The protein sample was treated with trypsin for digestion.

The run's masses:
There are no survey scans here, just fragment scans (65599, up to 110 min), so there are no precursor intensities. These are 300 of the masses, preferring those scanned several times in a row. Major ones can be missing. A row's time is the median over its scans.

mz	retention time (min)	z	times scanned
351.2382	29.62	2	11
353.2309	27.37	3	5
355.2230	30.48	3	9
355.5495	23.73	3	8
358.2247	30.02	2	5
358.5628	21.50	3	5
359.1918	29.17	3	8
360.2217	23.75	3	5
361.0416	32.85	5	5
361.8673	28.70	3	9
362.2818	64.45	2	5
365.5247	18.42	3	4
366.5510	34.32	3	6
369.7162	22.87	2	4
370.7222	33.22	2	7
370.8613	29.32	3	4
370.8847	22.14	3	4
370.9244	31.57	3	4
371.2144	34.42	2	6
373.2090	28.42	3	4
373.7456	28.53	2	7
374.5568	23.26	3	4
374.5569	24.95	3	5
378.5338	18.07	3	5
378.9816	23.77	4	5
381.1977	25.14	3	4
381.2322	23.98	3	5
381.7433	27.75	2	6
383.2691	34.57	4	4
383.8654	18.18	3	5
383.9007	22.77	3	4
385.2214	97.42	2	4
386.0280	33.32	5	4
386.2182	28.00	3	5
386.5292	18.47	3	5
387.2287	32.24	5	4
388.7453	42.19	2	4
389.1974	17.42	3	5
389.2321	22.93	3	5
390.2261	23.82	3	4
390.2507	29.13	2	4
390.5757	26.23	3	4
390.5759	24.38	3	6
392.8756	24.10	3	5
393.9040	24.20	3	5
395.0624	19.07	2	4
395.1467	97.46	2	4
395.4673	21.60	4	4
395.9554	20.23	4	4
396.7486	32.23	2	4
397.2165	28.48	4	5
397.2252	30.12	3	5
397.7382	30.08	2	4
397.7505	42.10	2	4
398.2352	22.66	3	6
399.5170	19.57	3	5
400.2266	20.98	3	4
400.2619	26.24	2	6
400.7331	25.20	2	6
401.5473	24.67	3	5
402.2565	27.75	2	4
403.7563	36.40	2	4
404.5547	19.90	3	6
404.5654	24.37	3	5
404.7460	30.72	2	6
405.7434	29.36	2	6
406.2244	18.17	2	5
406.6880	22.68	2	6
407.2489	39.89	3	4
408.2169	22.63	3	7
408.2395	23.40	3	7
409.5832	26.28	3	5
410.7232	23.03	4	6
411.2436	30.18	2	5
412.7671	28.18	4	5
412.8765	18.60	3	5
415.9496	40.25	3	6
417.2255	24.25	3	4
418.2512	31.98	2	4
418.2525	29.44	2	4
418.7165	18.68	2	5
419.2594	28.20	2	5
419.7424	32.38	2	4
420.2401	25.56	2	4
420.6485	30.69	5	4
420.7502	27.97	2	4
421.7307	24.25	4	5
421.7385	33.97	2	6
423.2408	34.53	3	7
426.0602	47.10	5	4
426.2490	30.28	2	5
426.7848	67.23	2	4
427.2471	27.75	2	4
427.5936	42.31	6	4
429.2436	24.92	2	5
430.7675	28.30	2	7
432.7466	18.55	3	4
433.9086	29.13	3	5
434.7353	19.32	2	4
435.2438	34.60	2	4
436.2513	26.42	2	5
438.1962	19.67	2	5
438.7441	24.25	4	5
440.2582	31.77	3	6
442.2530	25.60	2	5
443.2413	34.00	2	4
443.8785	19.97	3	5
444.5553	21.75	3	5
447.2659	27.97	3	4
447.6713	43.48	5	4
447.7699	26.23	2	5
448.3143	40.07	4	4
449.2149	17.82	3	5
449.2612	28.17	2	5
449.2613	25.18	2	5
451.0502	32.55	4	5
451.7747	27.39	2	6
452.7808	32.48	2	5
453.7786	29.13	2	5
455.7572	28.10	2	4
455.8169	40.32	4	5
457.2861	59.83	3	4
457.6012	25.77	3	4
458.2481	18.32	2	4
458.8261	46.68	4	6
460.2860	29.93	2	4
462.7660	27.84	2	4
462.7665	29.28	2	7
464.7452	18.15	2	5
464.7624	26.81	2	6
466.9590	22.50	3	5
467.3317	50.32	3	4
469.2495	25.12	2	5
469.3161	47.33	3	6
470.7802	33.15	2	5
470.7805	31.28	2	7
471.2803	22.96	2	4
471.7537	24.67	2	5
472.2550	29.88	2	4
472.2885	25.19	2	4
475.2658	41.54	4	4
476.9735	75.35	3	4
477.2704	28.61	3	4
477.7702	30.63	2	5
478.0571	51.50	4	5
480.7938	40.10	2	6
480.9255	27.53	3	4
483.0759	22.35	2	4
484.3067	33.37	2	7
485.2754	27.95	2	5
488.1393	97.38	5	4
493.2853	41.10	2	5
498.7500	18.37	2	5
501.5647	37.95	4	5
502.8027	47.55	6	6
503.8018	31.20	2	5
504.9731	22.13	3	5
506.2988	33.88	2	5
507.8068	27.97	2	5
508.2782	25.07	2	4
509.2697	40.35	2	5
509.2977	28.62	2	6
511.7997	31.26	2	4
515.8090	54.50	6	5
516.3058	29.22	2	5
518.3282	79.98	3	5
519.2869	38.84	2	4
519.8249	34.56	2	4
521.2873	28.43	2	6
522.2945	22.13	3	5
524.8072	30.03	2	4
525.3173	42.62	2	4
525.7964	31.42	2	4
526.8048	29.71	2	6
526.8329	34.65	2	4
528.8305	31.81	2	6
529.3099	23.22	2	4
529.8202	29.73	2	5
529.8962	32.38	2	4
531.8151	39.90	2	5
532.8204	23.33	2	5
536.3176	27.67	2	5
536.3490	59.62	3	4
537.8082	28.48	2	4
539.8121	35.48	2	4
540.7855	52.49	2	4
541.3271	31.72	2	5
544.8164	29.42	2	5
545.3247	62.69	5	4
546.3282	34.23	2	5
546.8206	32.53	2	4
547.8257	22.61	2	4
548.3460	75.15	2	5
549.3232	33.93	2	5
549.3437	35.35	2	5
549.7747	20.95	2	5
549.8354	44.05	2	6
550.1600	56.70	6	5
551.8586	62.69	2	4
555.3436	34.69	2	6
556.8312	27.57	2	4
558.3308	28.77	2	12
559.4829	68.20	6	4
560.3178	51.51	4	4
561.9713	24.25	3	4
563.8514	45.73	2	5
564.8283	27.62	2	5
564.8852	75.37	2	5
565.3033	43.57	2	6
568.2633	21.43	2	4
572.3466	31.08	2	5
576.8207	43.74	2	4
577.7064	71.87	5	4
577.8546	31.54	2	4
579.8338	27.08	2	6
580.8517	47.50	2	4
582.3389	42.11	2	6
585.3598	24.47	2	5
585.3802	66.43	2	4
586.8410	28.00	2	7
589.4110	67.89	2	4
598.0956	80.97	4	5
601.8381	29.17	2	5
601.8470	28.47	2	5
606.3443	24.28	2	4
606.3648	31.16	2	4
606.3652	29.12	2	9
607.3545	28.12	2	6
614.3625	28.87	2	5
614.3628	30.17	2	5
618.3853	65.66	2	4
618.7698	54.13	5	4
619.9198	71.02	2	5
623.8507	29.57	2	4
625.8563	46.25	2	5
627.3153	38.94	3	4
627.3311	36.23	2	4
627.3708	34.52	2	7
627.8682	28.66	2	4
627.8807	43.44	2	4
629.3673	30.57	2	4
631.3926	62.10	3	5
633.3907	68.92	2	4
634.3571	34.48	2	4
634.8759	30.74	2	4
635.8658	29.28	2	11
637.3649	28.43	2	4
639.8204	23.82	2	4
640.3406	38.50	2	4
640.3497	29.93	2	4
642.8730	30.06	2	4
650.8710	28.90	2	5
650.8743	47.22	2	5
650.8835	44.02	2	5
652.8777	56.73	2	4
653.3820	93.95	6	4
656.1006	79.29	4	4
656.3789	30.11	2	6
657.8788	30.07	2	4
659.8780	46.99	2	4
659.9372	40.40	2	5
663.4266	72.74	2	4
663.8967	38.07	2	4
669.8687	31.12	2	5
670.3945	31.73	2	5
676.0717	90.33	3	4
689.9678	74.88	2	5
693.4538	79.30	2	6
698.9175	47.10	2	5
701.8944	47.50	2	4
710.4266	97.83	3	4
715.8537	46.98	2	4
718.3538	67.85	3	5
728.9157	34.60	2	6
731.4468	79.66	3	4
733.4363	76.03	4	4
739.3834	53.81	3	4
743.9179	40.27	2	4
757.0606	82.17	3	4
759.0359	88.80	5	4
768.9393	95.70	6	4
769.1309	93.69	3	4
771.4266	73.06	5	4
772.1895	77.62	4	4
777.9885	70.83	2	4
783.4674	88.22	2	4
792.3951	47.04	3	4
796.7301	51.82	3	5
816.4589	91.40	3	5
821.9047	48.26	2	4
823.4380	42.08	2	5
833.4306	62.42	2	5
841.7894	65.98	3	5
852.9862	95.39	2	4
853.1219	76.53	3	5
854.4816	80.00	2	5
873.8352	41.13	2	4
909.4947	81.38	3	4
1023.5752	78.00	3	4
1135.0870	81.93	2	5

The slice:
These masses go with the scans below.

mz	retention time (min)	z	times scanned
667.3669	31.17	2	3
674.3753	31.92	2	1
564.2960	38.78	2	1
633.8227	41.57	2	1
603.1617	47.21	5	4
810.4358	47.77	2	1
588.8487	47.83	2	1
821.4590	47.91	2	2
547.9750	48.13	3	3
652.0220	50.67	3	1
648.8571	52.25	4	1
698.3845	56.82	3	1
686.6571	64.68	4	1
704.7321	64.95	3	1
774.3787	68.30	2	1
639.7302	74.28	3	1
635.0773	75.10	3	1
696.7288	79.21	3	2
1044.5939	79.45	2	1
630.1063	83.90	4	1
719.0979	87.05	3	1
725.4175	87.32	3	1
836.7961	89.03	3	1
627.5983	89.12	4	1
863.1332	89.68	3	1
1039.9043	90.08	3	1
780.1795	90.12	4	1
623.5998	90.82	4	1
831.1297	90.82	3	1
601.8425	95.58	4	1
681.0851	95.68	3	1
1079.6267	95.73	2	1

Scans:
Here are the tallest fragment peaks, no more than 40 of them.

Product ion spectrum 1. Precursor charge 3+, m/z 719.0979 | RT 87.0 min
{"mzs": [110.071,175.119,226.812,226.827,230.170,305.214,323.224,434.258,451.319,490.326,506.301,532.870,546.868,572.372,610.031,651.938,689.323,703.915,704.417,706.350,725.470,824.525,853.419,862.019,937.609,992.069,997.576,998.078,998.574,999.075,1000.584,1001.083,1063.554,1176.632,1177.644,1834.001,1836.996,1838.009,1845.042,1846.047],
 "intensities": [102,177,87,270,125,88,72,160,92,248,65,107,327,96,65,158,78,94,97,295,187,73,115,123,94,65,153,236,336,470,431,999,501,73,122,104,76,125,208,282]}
Matches:
- [TMTpro]-EIK[TMTpro]LPLFPGFTER [high]
Ions assigned:
- y(9), 1063.554
- b(4)(2+), 546.868
- y(6), 706.350
- b(3)(2+), 490.326
- b(7)(2+), 725.470
- y(1), 175.119
- b(1), 434.258
- b(6)(2+), 651.938
- y(7), 853.419
- whole tag, 305.214
- y(6)-17, 689.323
- y(10), 1176.632

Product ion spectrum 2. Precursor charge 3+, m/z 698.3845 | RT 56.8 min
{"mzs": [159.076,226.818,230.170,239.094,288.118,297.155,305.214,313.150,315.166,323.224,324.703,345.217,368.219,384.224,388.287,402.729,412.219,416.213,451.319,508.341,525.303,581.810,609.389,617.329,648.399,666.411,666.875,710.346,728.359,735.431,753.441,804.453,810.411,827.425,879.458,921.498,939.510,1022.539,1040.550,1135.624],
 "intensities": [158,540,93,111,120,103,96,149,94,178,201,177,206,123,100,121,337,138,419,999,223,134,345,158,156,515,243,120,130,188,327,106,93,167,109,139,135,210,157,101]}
Matches:
- VSQTPTNVLITGESGTGK[TMTpro] [high]
Ions assigned:
- y(2), 508.341
- y(4), 666.411
- y(1), 451.319
- y(3), 609.389
- int. PTNV, 412.219
- y(5), 753.441
- int. PTNVL, 525.303
- y(8)-18, 1022.539
- y(5)-18(2+), 368.219
- y(4)-18(2+), 324.703
- y(5)-18, 735.431
- b(8), 827.425
- int. TG, 159.076
- y(8), 1040.550
- y(4)-18, 648.399
- int. PTN, 313.150
- y(7)-18, 921.498
- b(4), 416.213
- y(7), 939.510
- b(7), 728.359
- b(7)-18, 710.346
- int. TGE, 288.118
- b(3)-18, 297.155
- y(9)-18, 1135.624
- whole tag, 305.214
- b(3), 315.166

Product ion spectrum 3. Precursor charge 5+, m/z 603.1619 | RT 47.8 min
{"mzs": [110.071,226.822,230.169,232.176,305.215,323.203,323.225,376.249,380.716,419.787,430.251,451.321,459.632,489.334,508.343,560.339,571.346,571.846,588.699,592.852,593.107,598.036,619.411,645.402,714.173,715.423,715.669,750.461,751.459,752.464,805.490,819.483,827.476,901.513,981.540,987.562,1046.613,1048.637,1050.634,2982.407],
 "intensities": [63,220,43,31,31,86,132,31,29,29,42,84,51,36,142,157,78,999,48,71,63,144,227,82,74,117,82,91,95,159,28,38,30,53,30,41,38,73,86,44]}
Matches: not identified

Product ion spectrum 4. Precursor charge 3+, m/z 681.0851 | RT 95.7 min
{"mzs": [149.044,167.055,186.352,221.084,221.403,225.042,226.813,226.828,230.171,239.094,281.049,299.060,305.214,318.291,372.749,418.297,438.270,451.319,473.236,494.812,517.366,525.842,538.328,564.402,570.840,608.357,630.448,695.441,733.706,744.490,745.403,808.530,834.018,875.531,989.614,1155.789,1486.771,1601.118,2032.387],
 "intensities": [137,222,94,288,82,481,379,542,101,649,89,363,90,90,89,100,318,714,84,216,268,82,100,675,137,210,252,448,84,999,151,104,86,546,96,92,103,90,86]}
Matches:
- [TMTpro]-LVLNMLSTGLMIK[TMTpro] [high]
Ions assigned:
- b(4), 744.490
- y(1), 451.319
- y(2), 564.402
- b(5), 875.531
- y(3), 695.441
- b(2), 517.366
- b(3), 630.448
- y(4), 808.530
- b(1), 418.297
- whole tag, 305.214

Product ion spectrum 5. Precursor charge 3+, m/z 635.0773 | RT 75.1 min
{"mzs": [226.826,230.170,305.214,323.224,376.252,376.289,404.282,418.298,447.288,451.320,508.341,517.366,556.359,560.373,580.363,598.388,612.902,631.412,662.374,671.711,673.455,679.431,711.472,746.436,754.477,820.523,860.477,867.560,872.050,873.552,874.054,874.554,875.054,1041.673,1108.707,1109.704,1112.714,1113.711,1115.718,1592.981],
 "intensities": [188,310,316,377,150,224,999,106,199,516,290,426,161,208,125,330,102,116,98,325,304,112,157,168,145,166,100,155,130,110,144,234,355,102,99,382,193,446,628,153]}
Matches:
- [TMTpro]-LK[TMTpro]NFLVEK[TMTpro] [fairly high]
Ions assigned:
- y(1), 451.320
- whole tag, 305.214
- b(4)(2+), 556.359
- y(2), 580.363
- y(3), 679.431
- b(1), 418.298
- b(5)(2+), 612.902

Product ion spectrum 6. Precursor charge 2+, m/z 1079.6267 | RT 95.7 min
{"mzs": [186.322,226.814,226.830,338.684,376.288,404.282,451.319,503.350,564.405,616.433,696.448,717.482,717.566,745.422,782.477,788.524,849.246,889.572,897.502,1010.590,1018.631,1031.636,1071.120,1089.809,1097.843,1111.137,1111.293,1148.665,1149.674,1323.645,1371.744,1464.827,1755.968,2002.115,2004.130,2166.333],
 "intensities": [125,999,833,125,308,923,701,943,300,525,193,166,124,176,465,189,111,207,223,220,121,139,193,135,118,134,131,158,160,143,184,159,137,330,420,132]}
Matches:
- [TMTpro]-VVITATQMLDSMIK[TMTpro] [high]
Ions assigned:
- b(2), 503.350
- b(1), 404.282
- y(1), 451.319
- b(3), 616.433
- y(4), 782.477
- a(1), 376.288
- y(2), 564.405
- y(5), 897.502
- y(6), 1010.590
- b(6), 889.572
- p-17(2+), 1071.120
- b(5), 788.524
- b(4), 717.482
- b(8) isotope, 1149.674
- b(8), 1148.665

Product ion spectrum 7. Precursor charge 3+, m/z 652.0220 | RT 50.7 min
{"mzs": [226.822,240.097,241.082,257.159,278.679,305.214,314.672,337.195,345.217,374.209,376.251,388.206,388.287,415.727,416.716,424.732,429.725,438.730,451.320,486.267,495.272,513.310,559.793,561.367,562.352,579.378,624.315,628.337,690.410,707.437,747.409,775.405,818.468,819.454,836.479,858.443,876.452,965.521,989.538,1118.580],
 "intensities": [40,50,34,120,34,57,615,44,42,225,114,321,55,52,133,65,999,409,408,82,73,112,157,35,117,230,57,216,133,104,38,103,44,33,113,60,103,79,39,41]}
Matches:
- [TMTpro]-AHDFTLEEQQK[TMTpro] [high]
Ions assigned:
- b(5)-18(2+), 429.725
- b(3)(2+), 314.672
- b(5)(2+), 438.730
- y(1), 451.320
- b(4)(2+), 388.206
- y(2), 579.378
- b(3), 628.337
- b(7)(2+), 559.793
- y(3)-17, 690.410
- b(2)(2+), 257.159
- y(2)-17, 562.352
- b(1), 376.251
- y(4), 836.479
- b(2), 513.310
- y(3), 707.437
- b(4), 775.405
- b(5), 876.452
- b(6)-18(2+), 486.267
- y(5), 965.521
- b(6)(2+), 495.272
- b(5)-18, 858.443
- whole tag, 305.214
- b(8)(2+), 624.315
- y(4)-18, 818.468
- b(7), 1118.580
- b(6), 989.538
- a(4), 747.409
- y(2)-18, 561.367
- y(4)-17, 819.454

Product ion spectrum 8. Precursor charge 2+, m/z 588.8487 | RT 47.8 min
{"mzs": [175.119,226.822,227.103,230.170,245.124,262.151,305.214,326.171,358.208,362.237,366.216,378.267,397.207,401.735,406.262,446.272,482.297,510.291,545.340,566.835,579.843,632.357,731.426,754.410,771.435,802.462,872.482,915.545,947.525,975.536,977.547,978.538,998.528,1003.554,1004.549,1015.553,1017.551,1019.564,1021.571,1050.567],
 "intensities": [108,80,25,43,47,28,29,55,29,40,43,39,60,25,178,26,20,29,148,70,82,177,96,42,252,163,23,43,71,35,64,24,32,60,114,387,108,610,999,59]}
Matches:
- [TMTpro]-TPEVALSR [high]
Ions assigned:
- y(7), 771.435
- b(1), 406.262
- b(3), 632.357
- b(5), 802.462
- y(5), 545.340
- y(1), 175.119
- b(4), 731.426
- p-18(2+), 579.843
- int. PEVA, 397.207
- int. PEV, 326.171
- y(2)-17, 245.124
- b(6), 915.545
- y(7)-17, 754.410
- a(1), 378.267
- y(3)-17, 358.208
- int. PEVAL, 510.291
- whole tag, 305.214
- y(2), 262.151
- y(4), 446.272

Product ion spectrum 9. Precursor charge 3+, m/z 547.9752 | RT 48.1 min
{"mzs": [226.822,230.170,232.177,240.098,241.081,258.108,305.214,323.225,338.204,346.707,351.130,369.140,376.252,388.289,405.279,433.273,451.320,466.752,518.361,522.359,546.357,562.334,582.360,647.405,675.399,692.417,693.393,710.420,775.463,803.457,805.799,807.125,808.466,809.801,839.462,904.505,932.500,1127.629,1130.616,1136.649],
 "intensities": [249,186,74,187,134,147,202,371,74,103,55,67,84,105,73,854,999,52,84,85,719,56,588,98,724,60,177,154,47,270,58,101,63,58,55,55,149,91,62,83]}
Matches:
- [TMTpro]-QLEQEQMK[TMTpro] [high]
Ions assigned:
- y(1), 451.320
- b(1), 433.273
- b(3), 675.399
- b(2), 546.357
- y(2), 582.360
- b(4), 803.457
- whole tag, 305.214
- int. EQ-18, 240.098
- y(3)-17, 693.393
- y(3), 710.420
- b(5), 932.500
- int. EQ, 258.108
- a(3), 647.405
- a(2), 518.361
- a(1), 405.279
- y(4), 839.462
- a(5), 904.505
- a(4), 775.463

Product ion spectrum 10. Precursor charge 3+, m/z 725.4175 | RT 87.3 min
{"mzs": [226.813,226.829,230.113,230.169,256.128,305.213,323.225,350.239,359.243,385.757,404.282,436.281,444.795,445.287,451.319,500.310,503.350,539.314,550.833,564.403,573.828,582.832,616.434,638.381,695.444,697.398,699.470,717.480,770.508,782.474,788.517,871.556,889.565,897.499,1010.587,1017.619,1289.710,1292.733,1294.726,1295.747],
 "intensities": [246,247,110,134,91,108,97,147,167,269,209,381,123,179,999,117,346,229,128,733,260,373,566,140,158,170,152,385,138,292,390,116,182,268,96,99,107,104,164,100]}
Compared with scan 6, the neutral mass is about 15.99 Da heavier. Recurring here: that scan's b(4), b(5), b(6), y(1), y(2), y(4), y(5) and y(6).
Matches:
- [TMTpro]-VVITATQM[Oxidation]LDSMIK[TMTpro] [high]
Ions assigned:
- y(1), 451.319
- y(2), 564.403
- b(3), 616.434
- b(5), 788.517
- b(4), 717.480
- b(2), 503.350
- y(4), 782.474
- y(5), 897.499
- b(1), 404.282
- b(6), 889.565
- y(3), 695.444
- b(4)-18, 699.470
- b(5)-18, 770.508
- b(6)-18, 871.556
- int. TQ, 230.113
- whole tag, 305.213
- b(7), 1017.619
- y(6), 1010.587

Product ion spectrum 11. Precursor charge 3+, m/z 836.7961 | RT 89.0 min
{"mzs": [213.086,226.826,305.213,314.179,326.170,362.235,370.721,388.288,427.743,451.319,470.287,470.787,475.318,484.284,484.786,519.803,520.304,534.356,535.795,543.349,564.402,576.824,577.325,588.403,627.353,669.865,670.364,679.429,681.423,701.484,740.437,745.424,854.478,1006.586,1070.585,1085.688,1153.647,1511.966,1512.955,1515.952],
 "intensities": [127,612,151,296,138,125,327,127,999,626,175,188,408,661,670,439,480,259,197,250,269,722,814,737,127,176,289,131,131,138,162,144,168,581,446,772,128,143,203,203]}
Matches:
- [TMTpro]-AHNLNLANWVPDLFM[Oxidation]K[TMTpro] at M+1 [high]
Ions assigned:
- b(5)(2+), 427.743
- b(8)(2+) isotope, 577.325
- b(8)(2+), 576.824
- b(6)(2+) isotope, 484.786
- b(6)(2+), 484.284
- y(1), 451.319
- y(6)-64, 1006.586
- b(7)(2+) isotope, 520.304
- y(6), 1070.585
- b(7)(2+), 519.803
- b(4)(2+), 370.721
- b(3)(2+), 314.179
- b(9)(2+) isotope, 670.364
- y(2)-64, 534.356
- y(6)(2+), 535.795
- b(9)(2+), 669.865
- b(5), 854.478
- b(4), 740.437
- whole tag, 305.213
- y(3), 745.424
- int. PDL, 326.170
- y(3)-64, 681.423
- b(3), 627.353

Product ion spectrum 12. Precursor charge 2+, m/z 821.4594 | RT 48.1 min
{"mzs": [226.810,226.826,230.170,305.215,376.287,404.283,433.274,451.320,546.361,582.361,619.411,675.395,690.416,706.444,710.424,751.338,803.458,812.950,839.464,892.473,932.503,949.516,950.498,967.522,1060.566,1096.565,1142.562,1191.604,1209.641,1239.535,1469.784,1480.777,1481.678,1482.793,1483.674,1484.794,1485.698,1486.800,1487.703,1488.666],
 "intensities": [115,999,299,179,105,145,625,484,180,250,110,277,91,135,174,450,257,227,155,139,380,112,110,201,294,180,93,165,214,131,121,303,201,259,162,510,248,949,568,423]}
Same neutral mass as scan 9, at another charge and at about the same time. Shared peaks include that scan's b(2), b(3), b(4), b(5), y(1), y(2), y(3) and y(4).
Matches:
- [TMTpro]-QLEQEQMK[TMTpro] [high]
Ions assigned:
- b(1), 433.274
- y(1), 451.320
- b(5), 932.503
- b(6), 1060.566
- b(3), 675.395
- b(4), 803.458
- y(2), 582.361
- p-17(2+), 812.950
- y(7), 1209.641
- y(5), 967.522
- y(6), 1096.565
- b(2), 546.361
- whole tag, 305.215
- y(3), 710.424
- b(7), 1191.604
- y(4), 839.464
- y(5)-18, 949.516
- y(5)-17, 950.498
Likely also present: [TMTpro]-VSQASDSYYYR (2+), giving b(4) 690.416, y(5) 751.338, b(6) 892.473, b(8) 1142.562, y(10) 1239.535

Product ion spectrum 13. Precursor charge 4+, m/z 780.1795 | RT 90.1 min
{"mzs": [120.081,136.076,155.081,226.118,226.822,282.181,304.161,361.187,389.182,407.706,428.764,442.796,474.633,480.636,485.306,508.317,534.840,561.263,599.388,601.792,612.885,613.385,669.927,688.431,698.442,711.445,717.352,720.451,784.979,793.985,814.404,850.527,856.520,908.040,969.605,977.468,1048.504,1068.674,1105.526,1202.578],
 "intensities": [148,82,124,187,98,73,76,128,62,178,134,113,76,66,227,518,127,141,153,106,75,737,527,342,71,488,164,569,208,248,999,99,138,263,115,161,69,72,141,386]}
Matches:
- [TMTpro]-FK[TMTpro]MPIITFIDTPGAYPGVGAEER [high]
Ions assigned:
- y(8), 814.404
- b(5)(2+), 613.385
- b(7)(2+), 720.451
- b(6)(2+), 669.927
- b(3)(2+), 508.317
- b(7)-18(2+), 711.445
- y(12), 1202.578
- b(10)(2+), 908.040
- b(8)(2+), 793.985
- b(8)-18(2+), 784.979
- int. PGA, 226.118
- y(8)(2+), 407.706
- y(7), 717.352
- y(9), 977.468
- imm(F), 120.081
- y(5), 561.263
- y(11), 1105.526
- int. PG, 155.081
- b(2)(2+), 442.796
- y(12)(2+), 601.792
- b(9)(2+), 850.527
- imm(Y), 136.076
- y(2), 304.161
- y(10), 1048.504
- int. PGAY, 389.182

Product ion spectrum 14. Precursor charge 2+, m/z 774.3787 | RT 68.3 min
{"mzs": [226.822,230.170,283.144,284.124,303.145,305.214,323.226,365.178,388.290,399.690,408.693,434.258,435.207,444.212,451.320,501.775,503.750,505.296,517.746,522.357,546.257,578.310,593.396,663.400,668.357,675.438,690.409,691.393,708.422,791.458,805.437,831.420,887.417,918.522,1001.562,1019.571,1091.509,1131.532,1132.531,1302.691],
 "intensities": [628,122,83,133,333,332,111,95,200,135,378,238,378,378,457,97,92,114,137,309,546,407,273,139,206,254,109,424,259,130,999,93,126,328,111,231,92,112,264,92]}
Matches:
- [TMTpro]-EAYYENGIHF at M+1 [medium]
Ions assigned:
- y(2), 303.145
- whole tag, 305.214
- b(7) isotope, 1132.531
- b(1), 434.258
- b(3), 668.357
- b(2), 505.296
- b(7), 1131.532
- b(4), 831.420

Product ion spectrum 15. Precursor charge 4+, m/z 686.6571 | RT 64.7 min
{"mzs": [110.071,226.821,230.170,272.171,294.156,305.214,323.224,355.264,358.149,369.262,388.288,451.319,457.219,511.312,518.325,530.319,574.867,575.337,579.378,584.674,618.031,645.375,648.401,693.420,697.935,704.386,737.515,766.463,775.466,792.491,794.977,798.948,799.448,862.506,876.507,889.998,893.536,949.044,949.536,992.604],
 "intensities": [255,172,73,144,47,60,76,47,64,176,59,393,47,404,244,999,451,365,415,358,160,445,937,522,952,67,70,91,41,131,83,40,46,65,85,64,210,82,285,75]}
Matches:
- [TMTpro]-K[TMTpro]PSNLFVHGYVTVNGAK[TMTpro] [high]
Ions assigned:
- b(9)(3+), 530.319
- b(7)(2+), 697.935
- b(6)(2+), 648.401
- y(4), 693.420
- b(5)(2+), 574.867
- y(3), 579.378
- b(8)(3+), 511.312
- y(1), 451.319
- b(10)(3+), 584.674
- imm(H), 110.071
- b(4)(2+), 518.325
- y(6), 893.536
- b(1)(2+), 369.262
- y(5), 792.491
- b(8)(2+), 766.463
- b(10)(2+), 876.507
- b(9)(2+), 794.977
- y(7), 992.604
- b(1), 737.515
- int. HGY, 358.149
- whole tag, 305.214
- int. VHGY, 457.219
- int. VHG, 294.156
- y(5)-17, 775.466

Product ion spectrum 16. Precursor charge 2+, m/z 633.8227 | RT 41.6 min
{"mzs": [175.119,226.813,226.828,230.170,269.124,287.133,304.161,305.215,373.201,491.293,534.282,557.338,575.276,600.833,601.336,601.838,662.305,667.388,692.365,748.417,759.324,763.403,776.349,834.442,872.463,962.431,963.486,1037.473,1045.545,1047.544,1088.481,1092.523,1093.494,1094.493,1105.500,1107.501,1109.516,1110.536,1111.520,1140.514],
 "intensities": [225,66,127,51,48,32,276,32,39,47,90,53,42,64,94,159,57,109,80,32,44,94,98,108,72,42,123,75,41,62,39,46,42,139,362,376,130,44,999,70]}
Matches:
- [TMTpro]-WNSAAEER [high]
Ions assigned:
- y(2), 304.161
- y(1), 175.119
- b(6), 963.486
- b(5), 834.442
- y(7), 776.349
- b(4), 763.403
- b(3), 692.365
- y(6), 662.305
- b(1), 491.293
- b(7), 1092.523
- y(7)-17, 759.324
- y(5), 575.276
- whole tag, 305.215
- y(2)-17, 287.133

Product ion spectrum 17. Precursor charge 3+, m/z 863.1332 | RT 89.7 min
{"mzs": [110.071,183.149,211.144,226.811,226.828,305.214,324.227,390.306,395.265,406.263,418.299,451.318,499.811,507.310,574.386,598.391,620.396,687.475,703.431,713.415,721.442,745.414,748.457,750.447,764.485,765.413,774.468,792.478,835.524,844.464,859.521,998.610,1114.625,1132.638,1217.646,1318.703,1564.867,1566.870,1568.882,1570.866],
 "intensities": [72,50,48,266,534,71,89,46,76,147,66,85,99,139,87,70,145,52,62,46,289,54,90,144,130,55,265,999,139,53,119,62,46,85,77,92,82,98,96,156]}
Matches:
- [TMTpro]-LGVLGDWSHPYLTMDFK[TMTpro] [high]
Ions assigned:
- b(6), 859.521
- y(8), 1318.703
- b(3), 574.386
- b(8), 1132.638
- y(1), 451.318
- imm(H), 110.071
- whole tag, 305.214
- y(2), 598.391
- b(1), 418.299
- b(11)(2+), 765.413
- y(4), 844.464
- b(4), 687.475
- a(1), 390.306
- b(8)-18, 1114.625
- y(3), 713.415

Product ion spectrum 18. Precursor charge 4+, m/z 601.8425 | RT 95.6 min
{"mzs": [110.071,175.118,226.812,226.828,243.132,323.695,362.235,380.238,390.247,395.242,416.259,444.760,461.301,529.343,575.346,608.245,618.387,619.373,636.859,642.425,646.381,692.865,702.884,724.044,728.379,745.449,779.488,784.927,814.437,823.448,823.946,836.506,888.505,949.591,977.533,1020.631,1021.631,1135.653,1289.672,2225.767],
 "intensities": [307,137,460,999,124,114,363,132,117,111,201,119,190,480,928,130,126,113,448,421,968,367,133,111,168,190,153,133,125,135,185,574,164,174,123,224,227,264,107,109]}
Matches:
- [TMTpro]-GVNAIELMHDAIGHILQLR [high]
Ions assigned:
- b(4), 646.381
- b(3), 575.346
- y(7), 836.506
- y(4), 529.343
- y(11)(2+), 636.859
- y(5), 642.425
- b(10)(2+), 692.865
- b(1), 362.235
- imm(H), 110.071
- y(10), 1135.653
- y(9) isotope, 1021.631
- y(9), 1020.631
- y(3), 416.259
- b(2), 461.301
- y(14)(2+) isotope, 823.946
- y(8), 949.591
- b(11)(2+), 728.379
- b(6), 888.505
- y(6), 779.488
- y(1), 175.118
- y(14)(2+), 823.448
- b(12)(2+), 784.927
- a(4), 618.387
- y(14)-18(2+), 814.437
- int. IE, 243.132
- y(6)(2+), 390.247

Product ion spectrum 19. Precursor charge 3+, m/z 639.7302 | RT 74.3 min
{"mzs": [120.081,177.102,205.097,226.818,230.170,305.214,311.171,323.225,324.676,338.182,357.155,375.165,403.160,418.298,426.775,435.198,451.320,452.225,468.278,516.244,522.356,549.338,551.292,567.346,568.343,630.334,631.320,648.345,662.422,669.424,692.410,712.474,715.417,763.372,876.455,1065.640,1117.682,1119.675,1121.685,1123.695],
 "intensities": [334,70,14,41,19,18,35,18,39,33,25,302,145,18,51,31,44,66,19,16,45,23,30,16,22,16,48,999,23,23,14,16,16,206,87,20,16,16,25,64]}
Matches:
- [TMTpro]-K[TMTpro]DPWLFAK[TMTpro] [high]
Ions assigned:
- imm(F), 120.081
- b(2)(2+), 426.775
- y(2), 522.356
- y(1), 451.320
- y(3), 669.424
- b(4)(2+), 568.343
- y(6), 1065.640
- whole tag, 305.214

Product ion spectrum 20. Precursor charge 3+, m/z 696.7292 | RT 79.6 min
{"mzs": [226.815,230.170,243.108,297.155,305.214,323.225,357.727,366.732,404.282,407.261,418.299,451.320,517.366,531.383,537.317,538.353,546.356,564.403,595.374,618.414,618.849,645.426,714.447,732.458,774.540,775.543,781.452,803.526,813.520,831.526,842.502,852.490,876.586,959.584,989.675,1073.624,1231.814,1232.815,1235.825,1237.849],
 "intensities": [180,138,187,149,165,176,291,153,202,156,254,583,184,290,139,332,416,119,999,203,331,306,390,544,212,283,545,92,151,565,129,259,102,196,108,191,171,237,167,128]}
Matches:
- [TMTpro]-LINSVQNYAWGSK[TMTpro] [high]
Ions assigned:
- y(3), 595.374
- y(1), 451.320
- b(5), 831.526
- y(4), 781.452
- b(4), 732.458
- b(4)-18, 714.447
- y(2), 538.353
- b(3), 645.426
- b(2), 531.383
- y(5), 852.490
- b(1), 418.299
- b(6), 959.584
- b(7), 1073.624
- int. QN, 243.108
- whole tag, 305.214
- b(5)-18, 813.520
- a(5), 803.526

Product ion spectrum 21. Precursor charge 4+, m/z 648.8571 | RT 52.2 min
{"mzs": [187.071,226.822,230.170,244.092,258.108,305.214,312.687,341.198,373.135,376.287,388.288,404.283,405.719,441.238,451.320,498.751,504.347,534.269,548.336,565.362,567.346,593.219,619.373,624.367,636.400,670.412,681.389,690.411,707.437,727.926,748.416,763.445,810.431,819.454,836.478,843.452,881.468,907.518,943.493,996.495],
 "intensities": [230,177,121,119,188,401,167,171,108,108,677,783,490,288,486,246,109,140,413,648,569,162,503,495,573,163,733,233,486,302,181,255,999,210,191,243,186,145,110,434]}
Matches:
- [TMTpro]-VYGGEADAADK[TMTpro]AEAANK[TMTpro] [high]
Ions assigned:
- b(5), 810.431
- b(1), 404.283
- b(4), 681.389
- y(2), 565.362
- y(3), 636.400
- b(2), 567.346
- y(3)-17, 619.373
- b(3), 624.367
- y(4), 707.437
- y(1), 451.320
- b(7), 996.495
- y(2)-17, 548.336
- whole tag, 305.214
- y(8)(2+), 727.926
- y(9)(2+), 763.445
- b(11)(2+), 843.452
- y(4)-17, 690.411
- int. GE, 187.071
- y(5)-17, 819.454
- y(5), 836.478
- int. GEA, 258.108
- b(6), 881.468
- int. DK[TMTpro]AE, 748.416
- y(7)(2+), 670.412
- y(6), 907.518
- int. GGE, 244.092
- b(13)(2+), 943.493
- int. K[TMTpro]A, 504.347
- int. GEAD, 373.135
- a(1), 376.287

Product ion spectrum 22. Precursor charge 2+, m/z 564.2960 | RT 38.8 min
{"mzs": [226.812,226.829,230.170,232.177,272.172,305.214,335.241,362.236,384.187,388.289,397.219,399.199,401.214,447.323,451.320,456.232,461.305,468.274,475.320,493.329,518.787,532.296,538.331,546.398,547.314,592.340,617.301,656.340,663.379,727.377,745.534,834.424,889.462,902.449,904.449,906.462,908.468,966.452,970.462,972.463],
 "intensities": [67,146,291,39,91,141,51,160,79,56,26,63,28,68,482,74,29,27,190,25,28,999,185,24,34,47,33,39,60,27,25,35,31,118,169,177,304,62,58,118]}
Matches:
- [TMTpro]-GM[Oxidation]FAPER [fairly high]
Ions assigned:
- p-64(2+), 532.296
- b(1), 362.236
- whole tag, 305.214
- y(3)-17, 384.187
- b(4)-64, 663.379
- b(3)-64, 592.340
- b(3), 656.340
- y(3), 401.214
- b(4), 727.377

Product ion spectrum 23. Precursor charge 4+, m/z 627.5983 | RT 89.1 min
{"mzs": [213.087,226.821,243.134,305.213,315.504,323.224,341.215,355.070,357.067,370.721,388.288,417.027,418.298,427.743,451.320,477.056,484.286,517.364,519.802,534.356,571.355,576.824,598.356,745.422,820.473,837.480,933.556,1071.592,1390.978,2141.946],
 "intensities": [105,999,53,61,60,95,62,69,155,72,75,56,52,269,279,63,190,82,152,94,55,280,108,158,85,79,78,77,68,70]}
Matches:
- [TMTpro]-AHNLNLANWVPDLFM[Oxidation]K[TMTpro] [high]
Ions assigned:
- b(8)(2+), 576.824
- y(1), 451.320
- b(5)(2+), 427.743
- b(6)(2+), 484.286
- y(3), 745.422
- b(7)(2+), 519.802
- y(2), 598.356
- y(2)-64, 534.356
- b(4)(2+), 370.721
- int. LNL, 341.215
- whole tag, 305.213

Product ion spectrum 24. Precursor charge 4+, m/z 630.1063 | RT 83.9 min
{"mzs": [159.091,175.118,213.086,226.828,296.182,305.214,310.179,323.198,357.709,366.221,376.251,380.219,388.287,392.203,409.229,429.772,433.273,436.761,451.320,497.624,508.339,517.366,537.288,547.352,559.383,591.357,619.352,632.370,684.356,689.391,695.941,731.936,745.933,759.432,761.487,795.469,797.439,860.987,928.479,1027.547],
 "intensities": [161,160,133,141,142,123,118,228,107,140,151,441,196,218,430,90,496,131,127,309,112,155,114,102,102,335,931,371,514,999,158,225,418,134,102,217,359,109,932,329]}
Matches:
- [TMTpro]-AGWPDK[TMTpro]NLVMLFQPHR [high]
Ions assigned:
- b(7)(2+), 689.391
- y(7), 928.479
- b(3), 619.352
- y(5), 684.356
- b(2), 433.273
- y(3), 409.229
- b(8)(2+), 745.933
- b(6)(2+), 632.370
- y(6), 797.439
- a(3), 591.357
- y(8), 1027.547
- y(3)-17, 392.203
- b(9)(2+), 795.469
- imm(W), 159.091
- y(1), 175.118
- b(1), 376.251
- int. PDK[TMTpro]N, 759.432
- int. PD, 213.086
- whole tag, 305.214
- y(4), 537.288
- b(10)(2+), 860.987
- int. K[TMTpro]N, 547.352

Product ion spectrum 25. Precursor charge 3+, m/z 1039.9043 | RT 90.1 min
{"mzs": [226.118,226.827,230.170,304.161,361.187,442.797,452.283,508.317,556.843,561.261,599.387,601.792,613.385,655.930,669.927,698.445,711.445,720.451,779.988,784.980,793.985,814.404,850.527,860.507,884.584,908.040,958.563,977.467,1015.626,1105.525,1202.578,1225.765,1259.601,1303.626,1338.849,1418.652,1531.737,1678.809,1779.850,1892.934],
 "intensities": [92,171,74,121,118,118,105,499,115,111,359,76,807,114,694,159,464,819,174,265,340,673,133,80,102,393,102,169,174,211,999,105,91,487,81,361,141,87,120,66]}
The same neutral mass as scan 13, at another charge and at about the same time. Shared peaks include scan 13's b(10)(2+), y(2), y(5), y(8), y(9), y(11), y(12) and y(12)(2+).
Matches:
- [TMTpro]-FK[TMTpro]MPIITFIDTPGAYPGVGAEER [high]
Ions assigned:
- y(12), 1202.578
- b(7)(2+), 720.451
- b(5)(2+), 613.385
- b(6)(2+), 669.927
- y(8), 814.404
- b(3)(2+), 508.317
- y(13), 1303.626
- b(7)-18(2+), 711.445
- b(10)(2+), 908.040
- y(14), 1418.652
- b(8)(2+), 793.985
- b(8)-18(2+), 784.980
- y(11), 1105.525
- b(3), 1015.626
- y(9), 977.467
- y(15), 1531.737
- b(9)(2+), 850.527
- y(2), 304.161
- y(17), 1779.850
- b(2)(2+), 442.797
- b(4)(2+), 556.843
- y(5), 561.261
- b(5), 1225.765
- b(1), 452.283
- b(2), 884.584
- b(11)(2+), 958.563
- int. PGA, 226.118
- y(16), 1678.809
- b(6), 1338.849
- y(12)(2+), 601.792
- y(18), 1892.934

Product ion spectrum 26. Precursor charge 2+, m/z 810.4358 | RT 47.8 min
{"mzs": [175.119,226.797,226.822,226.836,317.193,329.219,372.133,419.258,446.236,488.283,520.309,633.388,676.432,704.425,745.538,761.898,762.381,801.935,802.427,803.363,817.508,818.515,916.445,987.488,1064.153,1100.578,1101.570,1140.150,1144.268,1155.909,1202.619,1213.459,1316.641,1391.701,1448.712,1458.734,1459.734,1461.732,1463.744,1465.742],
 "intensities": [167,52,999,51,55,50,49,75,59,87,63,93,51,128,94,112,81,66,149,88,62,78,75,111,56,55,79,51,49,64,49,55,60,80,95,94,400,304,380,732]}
Matches:
- [TMTpro]-NTLAIGGNEEAAR [high]
Ions assigned:
- y(1), 175.119
- b(4), 704.425
- y(10), 987.488
- b(3), 633.388
- y(8), 803.363
- b(1), 419.258
- y(9), 916.445
- b(2), 520.309
- b(5), 817.508
- y(4), 446.236
- y(3), 317.193
- y(11), 1100.578
- a(4), 676.432

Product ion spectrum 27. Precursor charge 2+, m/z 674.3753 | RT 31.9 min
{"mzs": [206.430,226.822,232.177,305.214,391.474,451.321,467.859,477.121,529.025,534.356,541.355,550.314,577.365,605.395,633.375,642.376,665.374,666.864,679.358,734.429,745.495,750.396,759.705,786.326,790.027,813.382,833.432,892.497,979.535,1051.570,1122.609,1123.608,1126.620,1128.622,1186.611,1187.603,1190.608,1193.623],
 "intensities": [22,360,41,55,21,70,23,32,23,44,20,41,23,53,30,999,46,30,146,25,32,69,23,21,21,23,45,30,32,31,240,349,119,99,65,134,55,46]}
Matches:
- [TMTpro]-SSAEAM[Oxidation]K[TMTpro] [fairly high]
Ions assigned:
- p-64(2+), 642.376
- b(4), 679.358
- y(1), 451.321
- b(5), 750.396
- whole tag, 305.214
- y(3)-64, 605.395
- p-18(2+), 665.374
- b(6)-64, 833.432
- y(2)-64, 534.356
- b(3), 550.314

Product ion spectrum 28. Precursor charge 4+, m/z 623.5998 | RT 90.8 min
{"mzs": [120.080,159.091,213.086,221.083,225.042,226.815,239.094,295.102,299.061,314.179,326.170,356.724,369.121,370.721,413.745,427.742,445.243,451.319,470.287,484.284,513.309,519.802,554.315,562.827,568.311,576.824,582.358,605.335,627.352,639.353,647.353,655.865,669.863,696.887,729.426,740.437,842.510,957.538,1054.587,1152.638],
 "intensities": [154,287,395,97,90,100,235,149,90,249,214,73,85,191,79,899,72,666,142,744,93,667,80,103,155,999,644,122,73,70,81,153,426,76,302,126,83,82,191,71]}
Relative to scan 23, this peptide measures about 15.99 Da lighter. Recurring here: that scan's b(4)(2+), b(5)(2+), b(6)(2+), b(7)(2+), b(8)(2+) and y(1). Shifted by that mass: scan 23's y(2) to 582.358, y(3) to 729.426.
Matches:
- [TMTpro]-AHNLNLANWVPDLFMK[TMTpro] [high]
Ions assigned:
- b(8)(2+), 576.824
- b(5)(2+), 427.742
- b(6)(2+), 484.284
- b(7)(2+), 519.802
- y(1), 451.319
- y(2), 582.358
- b(9)(2+), 669.863
- int. PD, 213.086
- y(3), 729.426
- imm(W), 159.091
- b(3)(2+), 314.179
- int. PDL, 326.170
- y(6), 1054.587
- b(4)(2+), 370.721
- b(8)-17(2+), 568.311
- imm(F), 120.080
- b(4), 740.437
- b(2), 513.309
- y(4), 842.510
- y(5), 957.538
- b(3), 627.352
- b(8), 1152.638

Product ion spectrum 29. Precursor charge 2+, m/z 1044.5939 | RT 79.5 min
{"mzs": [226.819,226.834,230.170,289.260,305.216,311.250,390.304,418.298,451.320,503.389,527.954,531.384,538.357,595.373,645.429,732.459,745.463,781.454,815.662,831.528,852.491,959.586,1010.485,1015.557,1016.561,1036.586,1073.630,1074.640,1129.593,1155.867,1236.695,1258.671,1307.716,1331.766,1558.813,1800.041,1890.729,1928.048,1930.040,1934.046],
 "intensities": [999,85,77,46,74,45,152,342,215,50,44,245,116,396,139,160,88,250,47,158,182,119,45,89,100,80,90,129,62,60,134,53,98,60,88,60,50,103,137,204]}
The same neutral mass as scan 20, in a different charge state and at about the same time. Recurring here: that scan's b(5), b(6), b(7), y(1), y(2), y(3), y(4) and y(5).
Matches:
- [TMTpro]-LINSVQNYAWGSK[TMTpro] [high]
Ions assigned:
- y(3), 595.373
- b(1), 418.298
- y(4), 781.454
- b(2), 531.384
- y(1), 451.320
- y(5), 852.491
- b(4), 732.459
- b(5), 831.528
- a(1), 390.304
- b(3), 645.429
- b(8), 1236.695
- b(6), 959.586
- y(2), 538.357
- y(6) isotope, 1016.561
- b(7), 1073.630
- y(6), 1015.557
- whole tag, 305.216
- y(7), 1129.593
- a(2), 503.389

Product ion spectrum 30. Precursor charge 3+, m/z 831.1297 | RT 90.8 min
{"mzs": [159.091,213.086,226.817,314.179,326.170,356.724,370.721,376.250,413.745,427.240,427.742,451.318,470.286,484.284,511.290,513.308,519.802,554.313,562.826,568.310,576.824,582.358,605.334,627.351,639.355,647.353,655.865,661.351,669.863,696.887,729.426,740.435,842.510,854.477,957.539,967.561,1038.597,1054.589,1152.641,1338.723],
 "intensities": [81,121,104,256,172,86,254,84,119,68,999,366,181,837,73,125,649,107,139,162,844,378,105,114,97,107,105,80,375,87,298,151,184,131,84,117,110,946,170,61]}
Same neutral mass as scan 28, in a different charge state and at about the same time. Shared peaks include scan 28's b(8)(2+), b(9)(2+), y(1), y(2), y(3), y(4), y(5) and y(6).
Matches:
- [TMTpro]-AHNLNLANWVPDLFMK[TMTpro] [high]
Ions assigned:
- b(5)(2+), 427.742
- y(6), 1054.589
- b(8)(2+), 576.824
- b(6)(2+), 484.284
- b(7)(2+), 519.802
- y(2), 582.358
- b(9)(2+), 669.863
- y(1), 451.318
- y(3), 729.426
- b(3)(2+), 314.179
- b(4)(2+), 370.721
- y(4), 842.510
- int. PDL, 326.170
- b(8), 1152.641
- b(8)-17(2+), 568.310
- b(4), 740.435
- b(5), 854.477
- b(2), 513.308
- int. PD, 213.086
- b(6), 967.561
- b(3), 627.351
- b(7), 1038.597
- y(5), 957.539
- b(1), 376.250
- imm(W), 159.091
- b(9)-17(2+), 661.351
- b(7)-17(2+), 511.290
- b(9), 1338.723

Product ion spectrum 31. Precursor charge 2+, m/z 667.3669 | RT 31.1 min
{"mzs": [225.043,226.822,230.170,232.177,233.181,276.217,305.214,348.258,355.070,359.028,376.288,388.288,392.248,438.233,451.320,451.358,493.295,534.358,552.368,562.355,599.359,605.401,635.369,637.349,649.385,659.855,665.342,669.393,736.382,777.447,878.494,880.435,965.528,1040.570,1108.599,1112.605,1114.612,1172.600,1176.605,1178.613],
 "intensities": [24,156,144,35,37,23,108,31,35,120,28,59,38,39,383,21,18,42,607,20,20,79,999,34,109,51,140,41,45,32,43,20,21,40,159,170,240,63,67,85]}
Matches:
- [TMTpro]-STGDAM[Oxidation]K[TMTpro] [fairly high]
Ions assigned:
- p-64(2+), 635.369
- y(1), 451.320
- b(4), 665.342
- whole tag, 305.214
- b(5), 736.382
- y(6)-64, 878.494
- y(2)-64, 534.358
- y(3), 669.393
- b(1), 392.248
- a(4), 637.349
- y(5)-64, 777.447
- b(2), 493.295

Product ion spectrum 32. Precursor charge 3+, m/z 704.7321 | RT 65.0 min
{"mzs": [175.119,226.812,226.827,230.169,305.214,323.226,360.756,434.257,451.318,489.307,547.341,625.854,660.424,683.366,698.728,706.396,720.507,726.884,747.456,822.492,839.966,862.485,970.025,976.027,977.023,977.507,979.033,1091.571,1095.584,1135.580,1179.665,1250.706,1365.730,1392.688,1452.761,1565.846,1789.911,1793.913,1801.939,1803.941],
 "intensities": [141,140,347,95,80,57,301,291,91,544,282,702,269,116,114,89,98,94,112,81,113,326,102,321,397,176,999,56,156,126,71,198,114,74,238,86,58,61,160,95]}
Matches:
- [TMTpro]-ELISN[Deamidated]ASDAADK[TMTpro]LR [high]
Ions assigned:
- y(9)(2+), 625.854
- y(6)(2+), 489.307
- b(5), 862.485
- y(3)(2+), 360.756
- b(1), 434.257
- b(2), 547.341
- b(3), 660.424
- y(11), 1452.761
- y(9), 1250.706
- y(1), 175.119
- b(8), 1135.580
- y(10)(2+), 683.366
- p-18(3+), 698.728
- y(10), 1365.730
- y(13)(2+), 839.966
- b(4), 747.456
- y(3), 720.507
- y(11)(2+), 726.884
- y(12), 1565.846
- whole tag, 305.214
- b(11), 1392.688
- y(8), 1179.665

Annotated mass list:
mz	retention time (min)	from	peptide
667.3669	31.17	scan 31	[TMTpro]-STGDAM[Oxidation]K[TMTpro]
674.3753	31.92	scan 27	[TMTpro]-SSAEAM[Oxidation]K[TMTpro]
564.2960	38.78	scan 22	[TMTpro]-GM[Oxidation]FAPER
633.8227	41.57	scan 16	[TMTpro]-WNSAAEER
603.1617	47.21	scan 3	no label
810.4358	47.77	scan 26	[TMTpro]-NTLAIGGNEEAAR
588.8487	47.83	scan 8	[TMTpro]-TPEVALSR
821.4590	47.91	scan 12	[TMTpro]-QLEQEQMK[TMTpro]
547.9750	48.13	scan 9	[TMTpro]-QLEQEQMK[TMTpro]
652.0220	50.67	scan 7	[TMTpro]-AHDFTLEEQQK[TMTpro]
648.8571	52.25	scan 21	[TMTpro]-VYGGEADAADK[TMTpro]AEAANK[TMTpro]
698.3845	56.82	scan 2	VSQTPTNVLITGESGTGK[TMTpro]
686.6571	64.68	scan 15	[TMTpro]-K[TMTpro]PSNLFVHGYVTVNGAK[TMTpro]
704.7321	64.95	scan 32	[TMTpro]-ELISN[Deamidated]ASDAADK[TMTpro]LR
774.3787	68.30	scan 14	[TMTpro]-EAYYENGIHF at M+1 (uncertain)
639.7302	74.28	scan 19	[TMTpro]-K[TMTpro]DPWLFAK[TMTpro]
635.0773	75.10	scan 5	[TMTpro]-LK[TMTpro]NFLVEK[TMTpro]
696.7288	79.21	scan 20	[TMTpro]-LINSVQNYAWGSK[TMTpro]
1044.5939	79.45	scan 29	[TMTpro]-LINSVQNYAWGSK[TMTpro]
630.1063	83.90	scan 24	[TMTpro]-AGWPDK[TMTpro]NLVMLFQPHR
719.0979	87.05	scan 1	[TMTpro]-EIK[TMTpro]LPLFPGFTER
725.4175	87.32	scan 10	[TMTpro]-VVITATQM[Oxidation]LDSMIK[TMTpro]
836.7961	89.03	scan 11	[TMTpro]-AHNLNLANWVPDLFM[Oxidation]K[TMTpro] at M+1
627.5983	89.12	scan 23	[TMTpro]-AHNLNLANWVPDLFM[Oxidation]K[TMTpro]
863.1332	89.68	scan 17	[TMTpro]-LGVLGDWSHPYLTMDFK[TMTpro]
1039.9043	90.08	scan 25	[TMTpro]-FK[TMTpro]MPIITFIDTPGAYPGVGAEER
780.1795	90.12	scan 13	[TMTpro]-FK[TMTpro]MPIITFIDTPGAYPGVGAEER
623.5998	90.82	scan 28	[TMTpro]-AHNLNLANWVPDLFMK[TMTpro]
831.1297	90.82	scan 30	[TMTpro]-AHNLNLANWVPDLFMK[TMTpro]
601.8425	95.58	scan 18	[TMTpro]-GVNAIELMHDAIGHILQLR
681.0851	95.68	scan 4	[TMTpro]-LVLNMLSTGLMIK[TMTpro]
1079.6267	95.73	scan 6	[TMTpro]-VVITATQMLDSMIK[TMTpro]